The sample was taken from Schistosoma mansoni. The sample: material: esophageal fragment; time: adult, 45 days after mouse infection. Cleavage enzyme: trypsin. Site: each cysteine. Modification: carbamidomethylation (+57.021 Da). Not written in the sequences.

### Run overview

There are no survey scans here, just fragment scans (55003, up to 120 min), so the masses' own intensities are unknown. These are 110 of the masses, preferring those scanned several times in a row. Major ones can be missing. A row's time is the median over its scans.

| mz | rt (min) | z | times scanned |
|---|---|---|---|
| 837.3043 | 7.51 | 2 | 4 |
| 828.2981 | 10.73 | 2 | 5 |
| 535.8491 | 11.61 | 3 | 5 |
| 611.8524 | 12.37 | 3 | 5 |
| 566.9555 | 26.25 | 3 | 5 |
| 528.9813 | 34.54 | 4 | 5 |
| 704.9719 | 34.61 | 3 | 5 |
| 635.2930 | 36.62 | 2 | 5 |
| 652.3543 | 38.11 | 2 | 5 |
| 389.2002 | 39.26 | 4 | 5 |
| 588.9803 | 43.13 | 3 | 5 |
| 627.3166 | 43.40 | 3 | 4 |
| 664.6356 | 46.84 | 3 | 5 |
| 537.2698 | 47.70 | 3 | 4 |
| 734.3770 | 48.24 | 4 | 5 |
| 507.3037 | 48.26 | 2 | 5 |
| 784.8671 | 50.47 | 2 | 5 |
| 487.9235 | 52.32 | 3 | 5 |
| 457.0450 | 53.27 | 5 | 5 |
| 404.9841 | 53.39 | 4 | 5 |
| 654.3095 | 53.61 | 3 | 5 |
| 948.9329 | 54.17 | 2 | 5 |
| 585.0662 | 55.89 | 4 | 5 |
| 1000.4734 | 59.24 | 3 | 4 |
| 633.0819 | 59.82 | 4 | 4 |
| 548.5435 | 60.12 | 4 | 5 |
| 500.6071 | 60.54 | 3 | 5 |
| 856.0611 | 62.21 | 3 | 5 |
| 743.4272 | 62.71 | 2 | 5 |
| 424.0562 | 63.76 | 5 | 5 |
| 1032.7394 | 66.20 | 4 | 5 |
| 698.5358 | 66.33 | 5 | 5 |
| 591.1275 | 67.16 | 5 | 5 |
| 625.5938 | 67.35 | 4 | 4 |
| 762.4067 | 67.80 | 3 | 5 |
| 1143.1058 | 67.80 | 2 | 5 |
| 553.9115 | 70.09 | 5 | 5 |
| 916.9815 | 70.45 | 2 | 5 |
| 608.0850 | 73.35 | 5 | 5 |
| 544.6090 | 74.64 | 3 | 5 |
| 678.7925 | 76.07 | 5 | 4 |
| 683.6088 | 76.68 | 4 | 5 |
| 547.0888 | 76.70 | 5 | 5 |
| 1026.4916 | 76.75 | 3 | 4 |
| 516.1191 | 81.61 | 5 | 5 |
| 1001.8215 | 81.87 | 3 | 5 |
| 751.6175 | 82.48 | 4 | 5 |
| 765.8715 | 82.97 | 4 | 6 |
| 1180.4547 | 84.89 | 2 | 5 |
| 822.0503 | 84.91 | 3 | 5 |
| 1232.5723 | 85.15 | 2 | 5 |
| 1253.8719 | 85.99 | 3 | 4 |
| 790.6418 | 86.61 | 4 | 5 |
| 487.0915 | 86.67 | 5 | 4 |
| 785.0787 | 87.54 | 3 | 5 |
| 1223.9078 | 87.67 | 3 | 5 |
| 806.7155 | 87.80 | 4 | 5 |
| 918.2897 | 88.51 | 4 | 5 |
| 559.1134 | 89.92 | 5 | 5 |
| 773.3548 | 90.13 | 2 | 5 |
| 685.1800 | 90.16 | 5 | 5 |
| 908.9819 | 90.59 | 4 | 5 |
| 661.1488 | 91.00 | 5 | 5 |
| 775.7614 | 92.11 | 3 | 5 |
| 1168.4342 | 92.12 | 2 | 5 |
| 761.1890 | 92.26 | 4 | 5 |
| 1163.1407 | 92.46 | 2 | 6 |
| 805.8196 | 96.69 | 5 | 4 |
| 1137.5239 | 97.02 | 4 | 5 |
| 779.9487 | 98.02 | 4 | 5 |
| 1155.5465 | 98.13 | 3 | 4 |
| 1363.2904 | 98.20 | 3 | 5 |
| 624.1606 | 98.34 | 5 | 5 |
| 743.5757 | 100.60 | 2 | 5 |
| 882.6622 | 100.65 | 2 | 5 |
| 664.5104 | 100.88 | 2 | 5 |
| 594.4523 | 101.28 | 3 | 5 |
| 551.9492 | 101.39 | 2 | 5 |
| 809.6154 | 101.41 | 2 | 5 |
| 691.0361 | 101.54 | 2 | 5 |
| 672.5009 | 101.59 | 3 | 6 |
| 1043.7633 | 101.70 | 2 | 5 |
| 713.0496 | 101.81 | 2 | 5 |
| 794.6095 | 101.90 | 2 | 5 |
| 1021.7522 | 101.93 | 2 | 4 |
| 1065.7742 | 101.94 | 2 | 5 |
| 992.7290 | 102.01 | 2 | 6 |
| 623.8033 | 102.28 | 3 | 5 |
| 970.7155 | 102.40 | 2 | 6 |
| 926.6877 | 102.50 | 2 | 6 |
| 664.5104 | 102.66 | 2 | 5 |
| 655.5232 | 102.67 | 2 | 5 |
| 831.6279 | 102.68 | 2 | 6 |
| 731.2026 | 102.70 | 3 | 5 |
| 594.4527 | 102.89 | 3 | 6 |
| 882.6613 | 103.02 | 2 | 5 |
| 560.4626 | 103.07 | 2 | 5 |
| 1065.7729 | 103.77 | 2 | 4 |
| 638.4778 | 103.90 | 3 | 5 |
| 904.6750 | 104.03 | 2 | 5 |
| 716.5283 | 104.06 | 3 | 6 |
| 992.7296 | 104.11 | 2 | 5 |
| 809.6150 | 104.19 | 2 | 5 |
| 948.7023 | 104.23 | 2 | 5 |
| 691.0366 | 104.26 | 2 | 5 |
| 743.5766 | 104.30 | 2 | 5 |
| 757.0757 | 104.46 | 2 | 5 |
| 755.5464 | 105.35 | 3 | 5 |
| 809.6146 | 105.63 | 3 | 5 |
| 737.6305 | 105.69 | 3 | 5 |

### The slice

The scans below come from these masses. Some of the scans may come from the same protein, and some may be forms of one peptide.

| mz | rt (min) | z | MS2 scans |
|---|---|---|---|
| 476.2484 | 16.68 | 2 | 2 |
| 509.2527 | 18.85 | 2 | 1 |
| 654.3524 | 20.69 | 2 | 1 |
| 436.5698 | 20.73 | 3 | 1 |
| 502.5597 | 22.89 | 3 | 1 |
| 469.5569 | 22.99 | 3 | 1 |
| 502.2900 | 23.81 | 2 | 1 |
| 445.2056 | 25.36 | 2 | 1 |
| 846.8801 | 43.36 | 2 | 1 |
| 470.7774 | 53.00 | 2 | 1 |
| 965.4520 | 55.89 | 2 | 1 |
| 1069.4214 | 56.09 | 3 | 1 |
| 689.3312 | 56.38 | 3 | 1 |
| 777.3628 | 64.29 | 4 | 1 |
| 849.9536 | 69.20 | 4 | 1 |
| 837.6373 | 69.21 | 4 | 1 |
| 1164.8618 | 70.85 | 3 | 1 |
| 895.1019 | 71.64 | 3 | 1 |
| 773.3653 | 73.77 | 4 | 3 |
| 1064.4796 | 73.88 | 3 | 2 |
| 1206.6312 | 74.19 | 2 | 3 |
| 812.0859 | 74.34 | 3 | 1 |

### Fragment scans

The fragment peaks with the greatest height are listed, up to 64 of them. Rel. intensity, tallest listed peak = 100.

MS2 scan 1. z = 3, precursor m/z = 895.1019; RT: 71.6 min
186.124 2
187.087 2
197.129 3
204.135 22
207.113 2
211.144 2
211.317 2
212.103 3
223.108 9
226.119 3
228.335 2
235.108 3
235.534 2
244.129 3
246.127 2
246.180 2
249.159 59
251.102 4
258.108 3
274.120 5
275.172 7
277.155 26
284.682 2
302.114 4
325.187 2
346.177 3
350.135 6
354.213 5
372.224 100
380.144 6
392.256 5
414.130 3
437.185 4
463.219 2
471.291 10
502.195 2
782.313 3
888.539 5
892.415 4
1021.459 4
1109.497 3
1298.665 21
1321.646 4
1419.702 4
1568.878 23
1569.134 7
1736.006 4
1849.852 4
Shortlist:
1. LYADWEDPNSELHDVESIVVPAGK: 0.90
Protein: FACT complex subunit (A0A5K4F3N8)
Matched peaks:
- 204.135: y2
- 275.172: y3
- 372.224: y4
- 471.291: y5
- 277.155: b2
- 463.219: b4
- 186.124: y2-18
- 354.213: y4-18
- 249.159: a2
- 197.129: VP internal
- 207.113: YA-28 internal
- 212.103: PN internal
- 226.119: PAG internal
- 235.108: YA internal
- 274.120: DW-28 internal
- 302.114: DW internal
- 325.187: VPAG internal
- 350.135: YAD internal
- 502.195: ADWE internal

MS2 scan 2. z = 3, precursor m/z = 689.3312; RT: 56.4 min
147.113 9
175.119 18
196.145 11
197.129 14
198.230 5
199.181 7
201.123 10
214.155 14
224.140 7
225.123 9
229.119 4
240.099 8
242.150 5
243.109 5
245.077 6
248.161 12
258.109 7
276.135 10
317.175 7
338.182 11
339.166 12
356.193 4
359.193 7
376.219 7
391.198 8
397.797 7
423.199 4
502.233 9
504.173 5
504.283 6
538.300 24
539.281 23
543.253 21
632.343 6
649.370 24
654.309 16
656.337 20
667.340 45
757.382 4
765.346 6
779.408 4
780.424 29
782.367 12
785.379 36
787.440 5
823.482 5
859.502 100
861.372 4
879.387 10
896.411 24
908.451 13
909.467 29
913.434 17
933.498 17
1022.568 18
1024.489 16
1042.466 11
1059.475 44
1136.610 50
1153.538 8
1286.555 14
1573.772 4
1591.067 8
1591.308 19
Shortlist:
1. GVRDDIEQEDEIESYLR: 0.90
Protein: RNA helicase (A0A5K4EM09)
Matched peaks:
- 175.119: y1
- 538.300: y4
- 667.340: y5
- 780.424: y6
- 909.467: y7
- 1024.489: y8
- 1153.538: y9
- 543.253: b5
- 656.337: b6
- 785.379: b7
- 913.434: b8
- 1286.555: b11
- 896.411: b8-17
- 757.382: a7
Apparently also in the isolation window: FKDIFQEVYNQDYQTK, 3+, precursor 689.33. Ions: y1 147.113, y2 248.161, y3 376.219, b3 391.198, b4 504.283, y4 539.281, y5 654.309, b6 779.408, y6 782.367, b7 908.451, y8 1059.475

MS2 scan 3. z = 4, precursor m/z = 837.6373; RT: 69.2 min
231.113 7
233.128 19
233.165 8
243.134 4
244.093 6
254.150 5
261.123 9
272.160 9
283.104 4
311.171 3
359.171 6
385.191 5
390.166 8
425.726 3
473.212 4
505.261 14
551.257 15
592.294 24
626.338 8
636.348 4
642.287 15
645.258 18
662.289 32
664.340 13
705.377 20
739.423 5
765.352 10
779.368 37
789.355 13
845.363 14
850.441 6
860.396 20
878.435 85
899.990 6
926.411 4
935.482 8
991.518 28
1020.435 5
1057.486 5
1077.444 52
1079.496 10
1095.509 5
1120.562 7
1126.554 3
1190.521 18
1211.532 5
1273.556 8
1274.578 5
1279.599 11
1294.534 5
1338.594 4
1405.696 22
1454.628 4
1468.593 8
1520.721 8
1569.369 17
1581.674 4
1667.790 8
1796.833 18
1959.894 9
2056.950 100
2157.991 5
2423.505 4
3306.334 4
Shortlist:
1. FLEHDFACGITPYEFDENFCVIGTPGRR: 0.90
Protein: Metallo-beta-lactamase domain-containing protein 1 (A0A5K4F0M2)
Matched peaks:
- 1405.696: y12
- 1520.721: y13
- 1667.790: y14
- 1796.833: y15
- 1959.894: y16
- 2056.950: y17
- 2157.991: y18
- 1079.496: y18^2
- 642.287: b5
- 789.355: b6
- 860.396: b7
- 1077.444: b9
- 1190.521: b10
- 626.338: y6-17
- 739.423: y7-17
- 1273.556: b11-18
- 233.165: a2
- 254.150: GIT-18 internal
- 272.160: GIT internal
- 390.166: PYE internal
Apparently also in the isolation window: AESSDVANAVLDGADCVMLSGETAK, 3+, precursor 837.39. Ions: y5 505.261, y6 592.294, y7 705.377, b9 845.363, y9 935.482, y10 1095.509, y13 1338.594

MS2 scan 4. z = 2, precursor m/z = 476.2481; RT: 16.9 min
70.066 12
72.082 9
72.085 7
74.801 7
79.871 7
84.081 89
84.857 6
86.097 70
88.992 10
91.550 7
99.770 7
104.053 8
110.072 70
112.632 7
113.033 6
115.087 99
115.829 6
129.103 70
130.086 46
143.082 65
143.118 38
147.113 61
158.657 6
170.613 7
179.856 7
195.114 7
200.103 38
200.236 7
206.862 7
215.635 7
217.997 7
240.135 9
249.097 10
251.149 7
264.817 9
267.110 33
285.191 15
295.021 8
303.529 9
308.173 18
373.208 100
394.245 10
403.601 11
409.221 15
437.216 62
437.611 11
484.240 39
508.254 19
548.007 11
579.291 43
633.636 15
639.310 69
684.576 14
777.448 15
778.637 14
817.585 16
Shortlist:
1. AAGIHEPEK: 0.98
Protein: Metallo-beta-lactamase domain-containing protein 1 (A0A5K4F0M2)
Matched peaks:
- 147.113: y1
- 373.208: y3
- 639.310: y5
- 143.082: b2
- 200.103: b3
- 579.291: b6
- 129.103: y1-18
- 130.086: y1-17
- 484.240: y4-18
- 115.087: a2
- 249.097: HE-18 internal
- 251.149: IH internal
- 267.110: HE internal
- 308.173: GIH internal
- 437.216: GIHE internal
- 70.066: imm(P)
- 84.081: imm(K-17)
- 86.097: imm(L/I)
- 110.072: imm(H)

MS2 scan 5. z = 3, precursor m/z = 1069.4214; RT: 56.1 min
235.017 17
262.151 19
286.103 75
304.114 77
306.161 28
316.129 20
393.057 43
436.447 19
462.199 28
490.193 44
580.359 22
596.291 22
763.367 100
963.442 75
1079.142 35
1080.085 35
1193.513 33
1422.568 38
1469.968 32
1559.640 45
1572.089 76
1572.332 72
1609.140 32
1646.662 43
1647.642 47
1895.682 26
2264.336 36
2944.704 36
Shortlist:
1. SSEWFLGCDESFDSHDDNDAENSSNVSR: 0.90
Protein: Rab proteins geranylgeranyltransferase component A (A0A5K4F5P7)
Matched peaks:
- 262.151: y2
- 763.367: y7
- 963.442: y9
- 1422.568: y13
- 1559.640: y14
- 1646.662: y15
- 304.114: b3
- 490.193: b4
- 1647.642: b14
- 286.103: b3-18
- 462.199: a4
- 316.129: EW internal

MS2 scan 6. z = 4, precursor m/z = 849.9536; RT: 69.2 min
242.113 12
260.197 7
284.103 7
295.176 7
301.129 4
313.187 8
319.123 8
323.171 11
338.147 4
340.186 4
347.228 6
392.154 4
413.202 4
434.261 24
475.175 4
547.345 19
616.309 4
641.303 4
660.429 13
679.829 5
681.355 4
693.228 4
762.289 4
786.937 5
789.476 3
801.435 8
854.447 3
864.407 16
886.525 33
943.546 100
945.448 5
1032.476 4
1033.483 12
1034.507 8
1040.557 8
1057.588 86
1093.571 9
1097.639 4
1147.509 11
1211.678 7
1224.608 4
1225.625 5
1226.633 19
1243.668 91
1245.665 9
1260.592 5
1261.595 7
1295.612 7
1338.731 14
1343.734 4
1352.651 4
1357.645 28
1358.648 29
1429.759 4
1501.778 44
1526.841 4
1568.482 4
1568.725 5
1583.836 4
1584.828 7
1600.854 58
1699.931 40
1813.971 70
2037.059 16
Shortlist:
1. KCNTVLIRGPAGAYVVNPGSVWNGPELLSSLK: 0.90
Protein: Metallo-beta-lactamase domain-containing protein 1 (A0A5K4F0M2)
Matched peaks:
- 260.197: y2
- 347.228: y3
- 434.261: y4
- 547.345: y5
- 660.429: y6
- 789.476: y7
- 886.525: y8
- 943.546: y9
- 1057.588: y10
- 1243.668: y11
- 1429.759: y13
- 1583.836: y15
- 1338.731: b13
- 1600.854: b15
- 1699.931: b16
- 1813.971: b17
- 1040.557: y10-17
- 1226.633: y11-17
- 2037.059: b20-18
- 242.113: PGS internal
- 301.129: WN internal
- 313.187: VVN internal
- 340.186: PEL internal
- 641.303: PGSVWN internal
- 1584.828: y15 iso1

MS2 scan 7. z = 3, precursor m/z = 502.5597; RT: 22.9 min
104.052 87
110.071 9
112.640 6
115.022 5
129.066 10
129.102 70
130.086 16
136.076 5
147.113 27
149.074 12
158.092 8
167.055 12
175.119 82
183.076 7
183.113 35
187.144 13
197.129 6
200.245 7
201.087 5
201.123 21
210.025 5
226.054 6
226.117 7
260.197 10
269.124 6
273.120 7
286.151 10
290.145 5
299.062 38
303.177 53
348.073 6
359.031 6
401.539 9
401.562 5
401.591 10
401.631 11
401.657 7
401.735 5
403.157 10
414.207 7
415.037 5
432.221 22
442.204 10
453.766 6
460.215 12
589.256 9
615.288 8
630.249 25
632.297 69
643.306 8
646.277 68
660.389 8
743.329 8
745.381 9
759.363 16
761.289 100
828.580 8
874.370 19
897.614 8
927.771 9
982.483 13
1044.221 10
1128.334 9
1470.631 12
Shortlist:
1. MQDRDDLEAEQR: 0.90
Protein: FACT complex subunit (A0A5K4F3N8)
Matched peaks:
- 175.119: y1
- 303.177: y2
- 432.221: y3
- 632.297: y5
- 745.381: y6
- 761.289: b6
- 874.370: b7
- 158.092: y1-17
- 286.151: y2-17
- 414.207: y3-18
- 183.076: EA-18 internal
- 201.087: EA internal
- 104.052: imm(M)

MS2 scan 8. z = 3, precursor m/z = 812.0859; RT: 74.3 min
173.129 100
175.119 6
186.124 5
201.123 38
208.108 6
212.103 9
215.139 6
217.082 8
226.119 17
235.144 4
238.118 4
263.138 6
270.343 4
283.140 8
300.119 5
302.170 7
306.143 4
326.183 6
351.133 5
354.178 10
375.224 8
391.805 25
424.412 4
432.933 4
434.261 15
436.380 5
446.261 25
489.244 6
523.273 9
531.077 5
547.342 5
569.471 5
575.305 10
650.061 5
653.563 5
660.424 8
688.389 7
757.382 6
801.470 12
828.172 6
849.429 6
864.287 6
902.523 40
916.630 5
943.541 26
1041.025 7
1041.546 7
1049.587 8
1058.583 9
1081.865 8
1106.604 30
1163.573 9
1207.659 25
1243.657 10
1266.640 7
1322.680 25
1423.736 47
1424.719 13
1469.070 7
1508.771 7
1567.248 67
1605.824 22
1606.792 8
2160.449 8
Shortlist: no reliable match

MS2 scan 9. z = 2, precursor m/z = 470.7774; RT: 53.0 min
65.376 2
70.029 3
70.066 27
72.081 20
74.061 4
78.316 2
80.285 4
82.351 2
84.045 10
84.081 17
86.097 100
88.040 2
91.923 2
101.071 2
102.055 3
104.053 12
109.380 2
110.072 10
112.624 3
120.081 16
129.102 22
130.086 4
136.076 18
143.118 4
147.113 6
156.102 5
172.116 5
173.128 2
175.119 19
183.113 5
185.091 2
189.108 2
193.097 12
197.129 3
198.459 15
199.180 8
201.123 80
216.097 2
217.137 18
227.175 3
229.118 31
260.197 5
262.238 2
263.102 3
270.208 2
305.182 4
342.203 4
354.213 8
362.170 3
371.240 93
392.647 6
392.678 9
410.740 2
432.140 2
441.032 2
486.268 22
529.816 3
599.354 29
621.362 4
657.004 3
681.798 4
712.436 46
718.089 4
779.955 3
Shortlist:
1. DILLDPVR: 0.99
Protein: RNA helicase (A0A5K4EM09)
Matched peaks:
- 175.119: y1
- 371.240: y3
- 486.268: y4
- 599.354: y5
- 712.436: y6
- 229.118: b2
- 342.203: b3
- 354.213: y3-17
- 88.040: a1
- 201.123: a2
- 197.129: PV internal
- 199.180: IL-28 internal
- 227.175: IL internal
- 70.066: imm(P)
- 72.081: imm(V)
- 86.097: imm(L/I)

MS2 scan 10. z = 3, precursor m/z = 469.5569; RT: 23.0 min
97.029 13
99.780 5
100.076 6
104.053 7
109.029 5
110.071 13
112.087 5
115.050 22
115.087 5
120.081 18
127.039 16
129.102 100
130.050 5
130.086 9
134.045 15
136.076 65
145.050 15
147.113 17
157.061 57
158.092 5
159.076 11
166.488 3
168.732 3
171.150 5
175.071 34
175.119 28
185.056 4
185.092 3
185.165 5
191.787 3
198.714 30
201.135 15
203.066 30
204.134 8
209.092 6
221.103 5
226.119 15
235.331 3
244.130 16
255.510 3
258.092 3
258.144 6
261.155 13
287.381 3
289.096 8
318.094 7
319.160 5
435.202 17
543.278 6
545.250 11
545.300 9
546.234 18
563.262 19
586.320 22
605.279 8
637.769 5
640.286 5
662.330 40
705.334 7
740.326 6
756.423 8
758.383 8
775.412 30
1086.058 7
Shortlist:
1. SDDADKIVQCQK: 0.99
Protein: Rab proteins geranylgeranyltransferase component A (A0A5K4F5P7)
Matched peaks:
- 147.113: y1
- 435.202: y3
- 563.262: y4
- 662.330: y5
- 775.412: y6
- 203.066: b2
- 318.094: b3
- 129.102: y1-18
- 130.086: y1-17
- 258.144: y2-17
- 545.250: y4-18
- 546.234: y4-17
- 758.383: y6-17
- 185.056: b2-18
- 175.071: a2

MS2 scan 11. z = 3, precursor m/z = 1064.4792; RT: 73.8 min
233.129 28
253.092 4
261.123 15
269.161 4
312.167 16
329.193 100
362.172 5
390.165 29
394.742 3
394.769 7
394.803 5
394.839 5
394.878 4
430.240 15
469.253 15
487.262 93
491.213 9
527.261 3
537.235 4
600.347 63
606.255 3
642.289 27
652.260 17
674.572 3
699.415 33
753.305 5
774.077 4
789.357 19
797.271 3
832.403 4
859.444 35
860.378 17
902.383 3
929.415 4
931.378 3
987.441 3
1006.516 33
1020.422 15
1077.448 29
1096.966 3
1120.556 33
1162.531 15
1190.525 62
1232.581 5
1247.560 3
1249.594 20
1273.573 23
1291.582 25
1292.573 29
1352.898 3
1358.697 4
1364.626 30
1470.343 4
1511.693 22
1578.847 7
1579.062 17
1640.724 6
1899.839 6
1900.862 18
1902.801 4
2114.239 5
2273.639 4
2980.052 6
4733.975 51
Relative to scan 3, the neutral mass is about 156.10 Da lighter. Shared peaks include scan 3's b5, b6, b9 and b10. Moved by the same mass: scan 3's y12 to 1249.594 (y11 here), y13 to 1364.626 (y12 here), y14 to 1511.693 (y13 here), y15 to 1640.724 (y14 here), y17 to 1900.862 (y16 here).
Shortlist:
1. FLEHDFACGITPYEFDENFCVIGTPGR: 0.99
Protein: Metallo-beta-lactamase domain-containing protein 1 (A0A5K4F0M2)
Matched peaks:
- 329.193: y3
- 430.240: y4
- 487.262: y5
- 600.347: y6
- 699.415: y7
- 859.444: y8
- 1006.516: y9
- 1120.556: y10
- 1249.594: y11
- 1364.626: y12
- 1511.693: y13
- 1640.724: y14
- 1900.862: y16
- 527.261: b4
- 642.289: b5
- 789.357: b6
- 1020.422: b8
- 1077.448: b9
- 1190.525: b10
- 1291.582: b11
- 312.167: y3-17
- 469.253: y5-18
- 1232.581: y11-17
- 1273.573: b11-18
- 1162.531: a10
- 233.129: PY-28 internal
- 253.092: HD internal
- 261.123: PY internal
- 362.172: TPY internal
- 390.165: PYE internal
- 491.213: TPYE internal
- 537.235: PYEF internal
- 652.260: PYEFD internal

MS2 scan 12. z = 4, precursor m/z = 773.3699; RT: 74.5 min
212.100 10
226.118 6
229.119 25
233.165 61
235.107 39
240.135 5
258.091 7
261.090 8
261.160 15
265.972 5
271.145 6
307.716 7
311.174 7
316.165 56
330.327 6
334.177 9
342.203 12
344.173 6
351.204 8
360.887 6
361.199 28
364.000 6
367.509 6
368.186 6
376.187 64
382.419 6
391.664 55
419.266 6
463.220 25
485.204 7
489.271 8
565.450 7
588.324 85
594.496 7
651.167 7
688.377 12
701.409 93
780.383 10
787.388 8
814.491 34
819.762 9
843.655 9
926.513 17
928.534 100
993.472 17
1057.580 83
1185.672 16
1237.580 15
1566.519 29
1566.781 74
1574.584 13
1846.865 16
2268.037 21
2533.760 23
Shortlist:
1. VSFLDIMEGNHGESNCDKENLINIWR: 0.90
Protein: Metallo-beta-lactamase domain-containing protein 1 (A0A5K4F0M2)
Matched peaks:
- 361.199: y2
- 588.324: y4
- 701.409: y5
- 351.204: y5^2
- 814.491: y6
- 928.534: y7
- 1057.580: y8
- 1185.672: y9
- 334.177: b3
- 344.173: y2-17
- 316.165: b3-18
- 229.119: LD internal
- 233.165: FL-28 internal
- 235.107: SF internal
- 261.090: ME internal
- 261.160: FL internal
- 342.203: LDI internal
- 376.187: FLD internal
- 463.220: SFLD internal
- 489.271: FLDI internal

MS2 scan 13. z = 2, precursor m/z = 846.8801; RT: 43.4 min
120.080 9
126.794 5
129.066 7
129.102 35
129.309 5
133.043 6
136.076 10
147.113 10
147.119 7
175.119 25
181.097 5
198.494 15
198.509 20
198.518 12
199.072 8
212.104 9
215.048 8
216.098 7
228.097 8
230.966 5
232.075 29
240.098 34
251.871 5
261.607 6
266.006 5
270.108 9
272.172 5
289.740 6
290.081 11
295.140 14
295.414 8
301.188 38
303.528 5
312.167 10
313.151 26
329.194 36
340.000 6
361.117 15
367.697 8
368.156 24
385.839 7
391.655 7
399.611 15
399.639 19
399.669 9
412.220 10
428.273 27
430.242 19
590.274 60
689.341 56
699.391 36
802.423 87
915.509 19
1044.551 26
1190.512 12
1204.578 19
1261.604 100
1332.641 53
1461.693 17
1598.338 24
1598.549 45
Shortlist:
1. ACEAGCEILVCTPGR: 0.99
Protein: RNA helicase (A0A5K4EM09)
Matched peaks:
- 175.119: y1
- 329.194: y3
- 430.242: y4
- 590.274: y5
- 689.341: y6
- 802.423: y7
- 915.509: y8
- 1044.551: y9
- 1204.578: y10
- 1261.604: y11
- 1332.641: y12
- 1461.693: y13
- 232.075: b2
- 361.117: b3
- 312.167: y3-17
- 129.066: AG internal
- 290.081: CE internal
- 133.043: imm(C(cam))

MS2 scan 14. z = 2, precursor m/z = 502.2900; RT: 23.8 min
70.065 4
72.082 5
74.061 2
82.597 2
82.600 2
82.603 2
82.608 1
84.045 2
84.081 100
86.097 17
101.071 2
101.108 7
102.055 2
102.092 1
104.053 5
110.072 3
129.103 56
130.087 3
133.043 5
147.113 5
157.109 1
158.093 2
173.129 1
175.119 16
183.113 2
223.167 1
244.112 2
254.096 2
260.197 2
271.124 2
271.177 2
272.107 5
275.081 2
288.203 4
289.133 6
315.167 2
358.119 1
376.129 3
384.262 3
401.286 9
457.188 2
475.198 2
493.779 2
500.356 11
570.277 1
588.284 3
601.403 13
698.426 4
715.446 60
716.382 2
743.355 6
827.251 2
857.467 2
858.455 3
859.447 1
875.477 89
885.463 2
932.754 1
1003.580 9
Shortlist:
1. KCNTVLIR: 0.99
Protein: Metallo-beta-lactamase domain-containing protein 1 (A0A5K4F0M2)
Matched peaks:
- 175.119: y1
- 288.203: y2
- 401.286: y3
- 500.356: y4
- 601.403: y5
- 715.446: y6
- 875.477: y7
- 289.133: b2
- 716.382: b6
- 157.109: y1-18
- 158.093: y1-17
- 271.177: y2-17
- 384.262: y3-17
- 698.426: y6-17
- 857.467: y7-18
- 858.455: y7-17
- 271.124: b2-18
- 272.107: b2-17
- 101.108: a1
- 493.779: precursor-17^2
- 275.081: CN internal
- 315.167: NTV internal
- 358.119: CNT-18 internal
- 376.129: CNT internal
- 475.198: CNTV internal
- 72.082: imm(V)
- 74.061: imm(T)
- 84.081: imm(K-17)
- 86.097: imm(L/I)
- 133.043: imm(C(cam))

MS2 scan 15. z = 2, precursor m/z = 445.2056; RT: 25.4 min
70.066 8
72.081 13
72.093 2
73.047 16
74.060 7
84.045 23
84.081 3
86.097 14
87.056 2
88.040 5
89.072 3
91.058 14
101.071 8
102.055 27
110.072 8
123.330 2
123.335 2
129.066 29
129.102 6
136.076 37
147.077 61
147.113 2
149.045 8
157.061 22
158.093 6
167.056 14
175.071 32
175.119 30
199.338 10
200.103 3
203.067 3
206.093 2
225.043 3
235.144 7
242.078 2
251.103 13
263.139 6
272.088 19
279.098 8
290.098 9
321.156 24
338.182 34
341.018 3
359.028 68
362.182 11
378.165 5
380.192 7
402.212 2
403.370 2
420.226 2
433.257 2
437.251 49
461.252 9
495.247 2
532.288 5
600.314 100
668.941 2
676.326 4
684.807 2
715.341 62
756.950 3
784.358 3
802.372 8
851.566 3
Shortlist:
1. SSDYVYR: 0.99
Protein: Metallo-beta-lactamase domain-containing protein 1 (A0A5K4F0M2)
Matched peaks:
- 175.119: y1
- 338.182: y2
- 437.251: y3
- 600.314: y4
- 715.341: y5
- 802.372: y6
- 175.071: b2
- 290.098: b3
- 158.093: y1-17
- 321.156: y2-17
- 420.226: y3-17
- 784.358: y6-18
- 157.061: b2-18
- 272.088: b3-18
- 147.077: a2
- 203.067: SD internal
- 235.144: YV-28 internal
- 251.103: DY-28 internal
- 263.139: YV internal
- 279.098: DY internal
- 378.165: DYV internal
- 72.081: imm(V)
- 88.040: imm(D)
- 136.076: imm(Y)

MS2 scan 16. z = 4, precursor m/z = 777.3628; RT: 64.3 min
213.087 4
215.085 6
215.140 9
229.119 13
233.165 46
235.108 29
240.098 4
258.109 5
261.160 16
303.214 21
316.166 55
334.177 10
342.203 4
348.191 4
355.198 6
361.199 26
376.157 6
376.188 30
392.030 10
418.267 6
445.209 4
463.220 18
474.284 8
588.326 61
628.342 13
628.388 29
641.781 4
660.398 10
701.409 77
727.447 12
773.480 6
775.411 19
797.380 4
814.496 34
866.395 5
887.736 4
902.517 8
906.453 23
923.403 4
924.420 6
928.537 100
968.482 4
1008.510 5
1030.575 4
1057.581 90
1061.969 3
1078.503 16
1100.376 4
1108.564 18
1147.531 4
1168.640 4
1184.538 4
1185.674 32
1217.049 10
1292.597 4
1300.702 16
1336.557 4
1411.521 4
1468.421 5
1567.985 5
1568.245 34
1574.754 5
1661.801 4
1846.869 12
Against scan 12, the neutral mass is about 15.97 Da heavier. Shared peaks include that scan's b3, y2, y4, y5, y6, y7, y8 and y9.
Shortlist:
1. VSFLDIM[Oxidation]EGNHGESNCDKENLINIWR: 0.99
Protein: Metallo-beta-lactamase domain-containing protein 1 (A0A5K4F0M2)
Matched peaks:
- 361.199: y2
- 474.284: y3
- 588.326: y4
- 701.409: y5
- 814.496: y6
- 928.537: y7
- 1057.581: y8
- 1185.674: y9
- 1300.702: y10
- 1661.801: y13
- 1078.503: y18^2
- 334.177: b3
- 1168.640: y9-17
- 316.166: b3-18
- 229.119: LD internal
- 233.165: FL-28 internal
- 235.108: SF internal
- 261.160: FL internal
- 342.203: LDI internal
- 348.191: SFL internal
- 376.157: DIM[Oxidation] internal
- 376.188: FLD internal
- 463.220: SFLD internal

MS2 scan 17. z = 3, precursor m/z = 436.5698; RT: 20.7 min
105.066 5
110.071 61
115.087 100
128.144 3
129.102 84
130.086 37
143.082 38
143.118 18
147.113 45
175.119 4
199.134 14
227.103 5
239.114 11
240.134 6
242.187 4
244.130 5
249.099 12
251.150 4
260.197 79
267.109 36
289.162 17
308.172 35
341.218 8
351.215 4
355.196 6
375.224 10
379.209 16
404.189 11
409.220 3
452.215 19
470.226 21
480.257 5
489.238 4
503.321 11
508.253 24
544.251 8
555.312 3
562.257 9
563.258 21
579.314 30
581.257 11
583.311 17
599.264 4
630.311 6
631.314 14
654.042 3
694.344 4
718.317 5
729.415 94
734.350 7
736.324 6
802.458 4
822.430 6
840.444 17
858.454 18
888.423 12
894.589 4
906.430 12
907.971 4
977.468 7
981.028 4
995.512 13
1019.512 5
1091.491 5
Compared with scan 4, the neutral mass is about 356.21 Da heavier. Recurring here: scan 4's b2 and y1. Moved by the same mass: scan 4's y3 to 729.415 (y6 here), y5 to 995.512 (y8 here).
Shortlist:
1. AAGIHEPEKDIK: 0.99
Protein: Metallo-beta-lactamase domain-containing protein 1 (A0A5K4F0M2)
Matched peaks:
- 147.113: y1
- 260.197: y2
- 375.224: y3
- 503.321: y4
- 729.415: y6
- 858.454: y7
- 995.512: y8
- 583.311: y10^2
- 143.082: b2
- 129.102: y1-18
- 130.086: y1-17
- 242.187: y2-18
- 308.172: y5-17^2
- 840.444: y7-18
- 115.087: a2
- 227.103: EP internal
- 239.114: HE-28 internal
- 244.130: KD internal
- 249.099: HE-18 internal
- 251.150: IH internal
- 267.109: HE internal
- 355.196: PEK internal
- 379.209: AGIH internal
- 470.226: PEKD internal
- 110.071: imm(H)

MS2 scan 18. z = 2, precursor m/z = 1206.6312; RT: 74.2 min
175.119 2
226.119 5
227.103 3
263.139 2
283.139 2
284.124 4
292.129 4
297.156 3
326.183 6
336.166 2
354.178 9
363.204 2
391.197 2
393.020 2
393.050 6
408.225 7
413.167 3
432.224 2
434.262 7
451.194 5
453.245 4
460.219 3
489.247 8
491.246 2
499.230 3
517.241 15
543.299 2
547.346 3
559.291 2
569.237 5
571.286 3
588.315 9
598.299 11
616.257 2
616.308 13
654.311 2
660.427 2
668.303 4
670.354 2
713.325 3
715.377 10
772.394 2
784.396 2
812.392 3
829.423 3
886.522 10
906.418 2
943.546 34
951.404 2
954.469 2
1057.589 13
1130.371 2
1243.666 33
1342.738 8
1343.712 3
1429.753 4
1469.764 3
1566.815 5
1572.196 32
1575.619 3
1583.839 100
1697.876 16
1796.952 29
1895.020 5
Against scan 6, this peptide measures about 984.54 Da lighter. The peaks in common include scan 6's y5, y6, y8, y9, y10, y11, y13 and y15. Moved by the same mass: scan 6's b15 to 616.308 (b7 here), b16 to 715.377 (b8 here), b17 to 829.423 (b9 here).
Shortlist:
1. GPAGAYVVNPGSVWNGPELLSSLK: 0.99
Protein: Metallo-beta-lactamase domain-containing protein 1 (A0A5K4F0M2)
Matched peaks:
- 434.262: y4
- 547.346: y5
- 660.427: y6
- 886.522: y8
- 943.546: y9
- 1057.589: y10
- 1243.666: y11
- 1342.738: y12
- 1429.753: y13
- 1583.839: y15
- 1697.876: y16
- 1796.952: y17
- 226.119: b3
- 283.139: b4
- 354.178: b5
- 517.241: b6
- 616.308: b7
- 715.377: b8
- 829.423: b9
- 1469.764: y14-17
- 1566.815: y15-17
- 336.166: b5-18
- 499.230: b6-18
- 598.299: b7-18
- 812.392: b9-17
- 326.183: a5
- 489.247: a6
- 588.315: a7
- 227.103: PE internal
- 263.139: YV internal
- 284.124: GPE internal
- 292.129: GAY internal
- 297.156: PAGA internal
- 391.197: GAYV internal
- 460.219: PAGAY internal
- 559.291: PAGAYV internal

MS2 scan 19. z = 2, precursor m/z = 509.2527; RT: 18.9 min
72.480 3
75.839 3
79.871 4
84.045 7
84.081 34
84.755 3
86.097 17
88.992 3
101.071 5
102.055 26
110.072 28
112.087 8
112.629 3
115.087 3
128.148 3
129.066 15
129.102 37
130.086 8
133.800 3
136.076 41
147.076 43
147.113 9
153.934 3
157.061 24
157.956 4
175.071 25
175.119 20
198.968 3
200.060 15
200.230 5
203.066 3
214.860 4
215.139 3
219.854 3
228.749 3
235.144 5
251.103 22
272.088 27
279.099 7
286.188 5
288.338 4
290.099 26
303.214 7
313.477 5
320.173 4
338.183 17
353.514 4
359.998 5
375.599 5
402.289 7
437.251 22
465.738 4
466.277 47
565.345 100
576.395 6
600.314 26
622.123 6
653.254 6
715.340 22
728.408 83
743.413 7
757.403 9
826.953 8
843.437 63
Relative to scan 15, the neutral mass is about 128.09 Da heavier. Recurring here: scan 15's b2 and b3. Moved by the same mass: scan 15's y1 to 303.214 (y2 here), y2 to 466.277 (y3 here), y3 to 565.345 (y4 here), y4 to 728.408 (y5 here), y5 to 843.437 (y6 here).
Shortlist:
1. SSDYVYRK: 0.99
Protein: Metallo-beta-lactamase domain-containing protein 1 (A0A5K4F0M2)
Matched peaks:
- 147.113: y1
- 303.214: y2
- 466.277: y3
- 565.345: y4
- 728.408: y5
- 843.437: y6
- 465.738: y7^2
- 175.071: b2
- 290.099: b3
- 129.102: y1-18
- 130.086: y1-17
- 286.188: y2-17
- 157.061: b2-18
- 272.088: b3-18
- 147.076: a2
- 203.066: SD internal
- 251.103: DY-28 internal
- 279.099: DY internal
- 320.173: YR internal
- 84.081: imm(K-17)
- 112.087: imm(R-17)
- 136.076: imm(Y)

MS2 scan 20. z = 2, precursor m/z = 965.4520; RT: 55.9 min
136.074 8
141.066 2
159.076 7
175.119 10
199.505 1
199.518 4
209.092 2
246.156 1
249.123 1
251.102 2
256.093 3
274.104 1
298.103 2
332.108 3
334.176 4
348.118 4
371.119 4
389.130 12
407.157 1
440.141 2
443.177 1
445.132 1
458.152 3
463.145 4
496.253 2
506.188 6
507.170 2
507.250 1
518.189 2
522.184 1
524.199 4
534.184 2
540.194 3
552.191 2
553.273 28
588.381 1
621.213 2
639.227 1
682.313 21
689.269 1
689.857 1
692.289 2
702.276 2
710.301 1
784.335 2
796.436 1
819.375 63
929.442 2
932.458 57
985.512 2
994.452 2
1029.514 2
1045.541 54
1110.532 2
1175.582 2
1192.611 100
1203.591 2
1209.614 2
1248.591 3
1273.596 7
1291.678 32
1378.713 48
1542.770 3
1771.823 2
Shortlist:
1. GTDDYSVFLLHEGSYAR: 0.99
Protein: Metallo-beta-lactamase domain-containing protein 1 (A0A5K4F0M2)
Matched peaks:
- 175.119: y1
- 246.156: y2
- 496.253: y4
- 553.273: y5
- 682.313: y6
- 819.375: y7
- 932.458: y8
- 1045.541: y9
- 1192.611: y10
- 1291.678: y11
- 1378.713: y12
- 689.857: y12^2
- 1771.823: y15
- 159.076: b2
- 274.104: b3
- 389.130: b4
- 552.191: b5
- 639.227: b6
- 1248.591: b11
- 1175.582: y10-17
- 141.066: b2-18
- 256.093: b3-18
- 371.119: b4-18
- 534.184: b5-18
- 621.213: b6-18
- 524.199: a5
- 251.102: YS internal
- 332.108: TDD internal
- 334.176: SVF internal
- 136.074: imm(Y)

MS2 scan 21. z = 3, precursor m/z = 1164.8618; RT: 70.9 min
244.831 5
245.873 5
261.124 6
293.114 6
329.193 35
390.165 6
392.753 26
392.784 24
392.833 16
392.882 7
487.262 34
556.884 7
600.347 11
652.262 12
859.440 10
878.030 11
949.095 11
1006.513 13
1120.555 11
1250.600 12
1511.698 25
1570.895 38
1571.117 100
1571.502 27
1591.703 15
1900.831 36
Shortlist:
1. GDKFLEHDFACGITPYEFDENFCVIGTPGR at M+1: 0.90
Protein: Metallo-beta-lactamase domain-containing protein 1 (A0A5K4F0M2)
Matched peaks:
- 329.193: y3
- 487.262: y5
- 600.347: y6
- 859.440: y8
- 1006.513: y9
- 1120.555: y10
- 1511.698: y13
- 390.165: PYE internal
- 652.262: PYEFD internal

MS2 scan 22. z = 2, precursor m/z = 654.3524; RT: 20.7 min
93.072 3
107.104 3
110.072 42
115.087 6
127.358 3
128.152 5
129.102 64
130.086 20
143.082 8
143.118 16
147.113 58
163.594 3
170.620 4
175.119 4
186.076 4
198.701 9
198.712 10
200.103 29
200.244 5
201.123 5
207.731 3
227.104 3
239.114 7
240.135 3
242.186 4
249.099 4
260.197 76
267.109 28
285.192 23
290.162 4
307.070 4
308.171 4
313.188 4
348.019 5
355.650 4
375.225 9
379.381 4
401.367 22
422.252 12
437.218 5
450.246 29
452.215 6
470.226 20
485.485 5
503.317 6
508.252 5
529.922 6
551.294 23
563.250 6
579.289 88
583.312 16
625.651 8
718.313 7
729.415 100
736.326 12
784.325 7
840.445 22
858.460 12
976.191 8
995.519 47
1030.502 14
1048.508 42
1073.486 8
The same neutral mass as scan 17, at another charge and at about the same time. Recurring here: that scan's y1, y2, y3, y4, y6, y7, y8 and y10^2.
Shortlist:
1. AAGIHEPEKDIK: 0.99
Protein: Metallo-beta-lactamase domain-containing protein 1 (A0A5K4F0M2)
Matched peaks:
- 147.113: y1
- 260.197: y2
- 375.225: y3
- 503.317: y4
- 729.415: y6
- 858.460: y7
- 995.519: y8
- 583.312: y10^2
- 143.082: b2
- 200.103: b3
- 313.188: b4
- 450.246: b5
- 579.289: b6
- 1048.508: b10
- 129.102: y1-18
- 130.086: y1-17
- 242.186: y2-18
- 840.445: y7-18
- 1030.502: b10-18
- 115.087: a2
- 285.192: a4
- 422.252: a5
- 551.294: a6
- 227.104: EP internal
- 239.114: HE-28 internal
- 249.099: HE-18 internal
- 267.109: HE internal
- 308.171: GIH internal
- 437.218: GIHE internal
- 470.226: PEKD internal
- 110.072: imm(H)

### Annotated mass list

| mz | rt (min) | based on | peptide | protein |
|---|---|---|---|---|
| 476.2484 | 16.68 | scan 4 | AAGIHEPEK | Metallo-beta-lactamase domain-containing protein 1 (A0A5K4F0M2) |
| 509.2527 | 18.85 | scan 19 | SSDYVYRK | Metallo-beta-lactamase domain-containing protein 1 (A0A5K4F0M2) |
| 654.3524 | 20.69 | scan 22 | AAGIHEPEKDIK | Metallo-beta-lactamase domain-containing protein 1 (A0A5K4F0M2) |
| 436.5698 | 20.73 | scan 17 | AAGIHEPEKDIK | Metallo-beta-lactamase domain-containing protein 1 (A0A5K4F0M2) |
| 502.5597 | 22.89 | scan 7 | MQDRDDLEAEQR | FACT complex subunit (A0A5K4F3N8) |
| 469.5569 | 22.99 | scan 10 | SDDADKIVQCQK | Rab proteins geranylgeranyltransferase component A (A0A5K4F5P7) |
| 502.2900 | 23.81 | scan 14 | KCNTVLIR | Metallo-beta-lactamase domain-containing protein 1 (A0A5K4F0M2) |
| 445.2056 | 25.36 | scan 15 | SSDYVYR | Metallo-beta-lactamase domain-containing protein 1 (A0A5K4F0M2) |
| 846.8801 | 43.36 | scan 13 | ACEAGCEILVCTPGR | RNA helicase (A0A5K4EM09) |
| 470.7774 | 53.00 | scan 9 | DILLDPVR | RNA helicase (A0A5K4EM09) |
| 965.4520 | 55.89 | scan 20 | GTDDYSVFLLHEGSYAR | Metallo-beta-lactamase domain-containing protein 1 (A0A5K4F0M2) |
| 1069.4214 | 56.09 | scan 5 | SSEWFLGCDESFDSHDDNDAENSSNVSR | Rab proteins geranylgeranyltransferase component A (A0A5K4F5P7) |
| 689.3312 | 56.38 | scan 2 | GVRDDIEQEDEIESYLR | RNA helicase (A0A5K4EM09) |
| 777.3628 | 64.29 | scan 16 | VSFLDIM[Oxidation]EGNHGESNCDKENLINIWR | Metallo-beta-lactamase domain-containing protein 1 (A0A5K4F0M2) |
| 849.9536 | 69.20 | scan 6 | KCNTVLIRGPAGAYVVNPGSVWNGPELLSSLK | Metallo-beta-lactamase domain-containing protein 1 (A0A5K4F0M2) |
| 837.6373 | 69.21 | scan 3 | FLEHDFACGITPYEFDENFCVIGTPGRR | Metallo-beta-lactamase domain-containing protein 1 (A0A5K4F0M2) |
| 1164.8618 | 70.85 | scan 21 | GDKFLEHDFACGITPYEFDENFCVIGTPGR at M+1 | Metallo-beta-lactamase domain-containing protein 1 (A0A5K4F0M2) |
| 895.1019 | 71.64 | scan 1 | LYADWEDPNSELHDVESIVVPAGK | FACT complex subunit (A0A5K4F3N8) |
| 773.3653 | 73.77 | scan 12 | VSFLDIMEGNHGESNCDKENLINIWR | Metallo-beta-lactamase domain-containing protein 1 (A0A5K4F0M2) |
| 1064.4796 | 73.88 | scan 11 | FLEHDFACGITPYEFDENFCVIGTPGR | Metallo-beta-lactamase domain-containing protein 1 (A0A5K4F0M2) |
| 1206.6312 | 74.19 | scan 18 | GPAGAYVVNPGSVWNGPELLSSLK | Metallo-beta-lactamase domain-containing protein 1 (A0A5K4F0M2) |
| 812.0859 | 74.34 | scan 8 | unknown | - |

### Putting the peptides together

- Scans 1 and 7: 2 peptides of FACT complex subunit (A0A5K4F3N8). These scans cover residues 18-41 and 801-812 of its 1091 residues.
- Scans 2, 9 and 13: 3 peptides of RNA helicase (A0A5K4EM09). These scans cover residues 203-219, 429-443 and 508-515 of its 853 residues.
- Scans 3, 4, 6, 11, 12, 14, 15, 16, 17, 18, 19, 20, 21 and 22: 12 peptides of Metallo-beta-lactamase domain-containing protein 1 (A0A5K4F0M2). These scans cover residues 2-69, 103-133 and 175-200 of its 236 residues.
- Scans 5 and 10: 2 peptides of Rab proteins geranylgeranyltransferase component A (A0A5K4F5P7). These scans cover residues 90-117 and 174-185 of its 781 residues.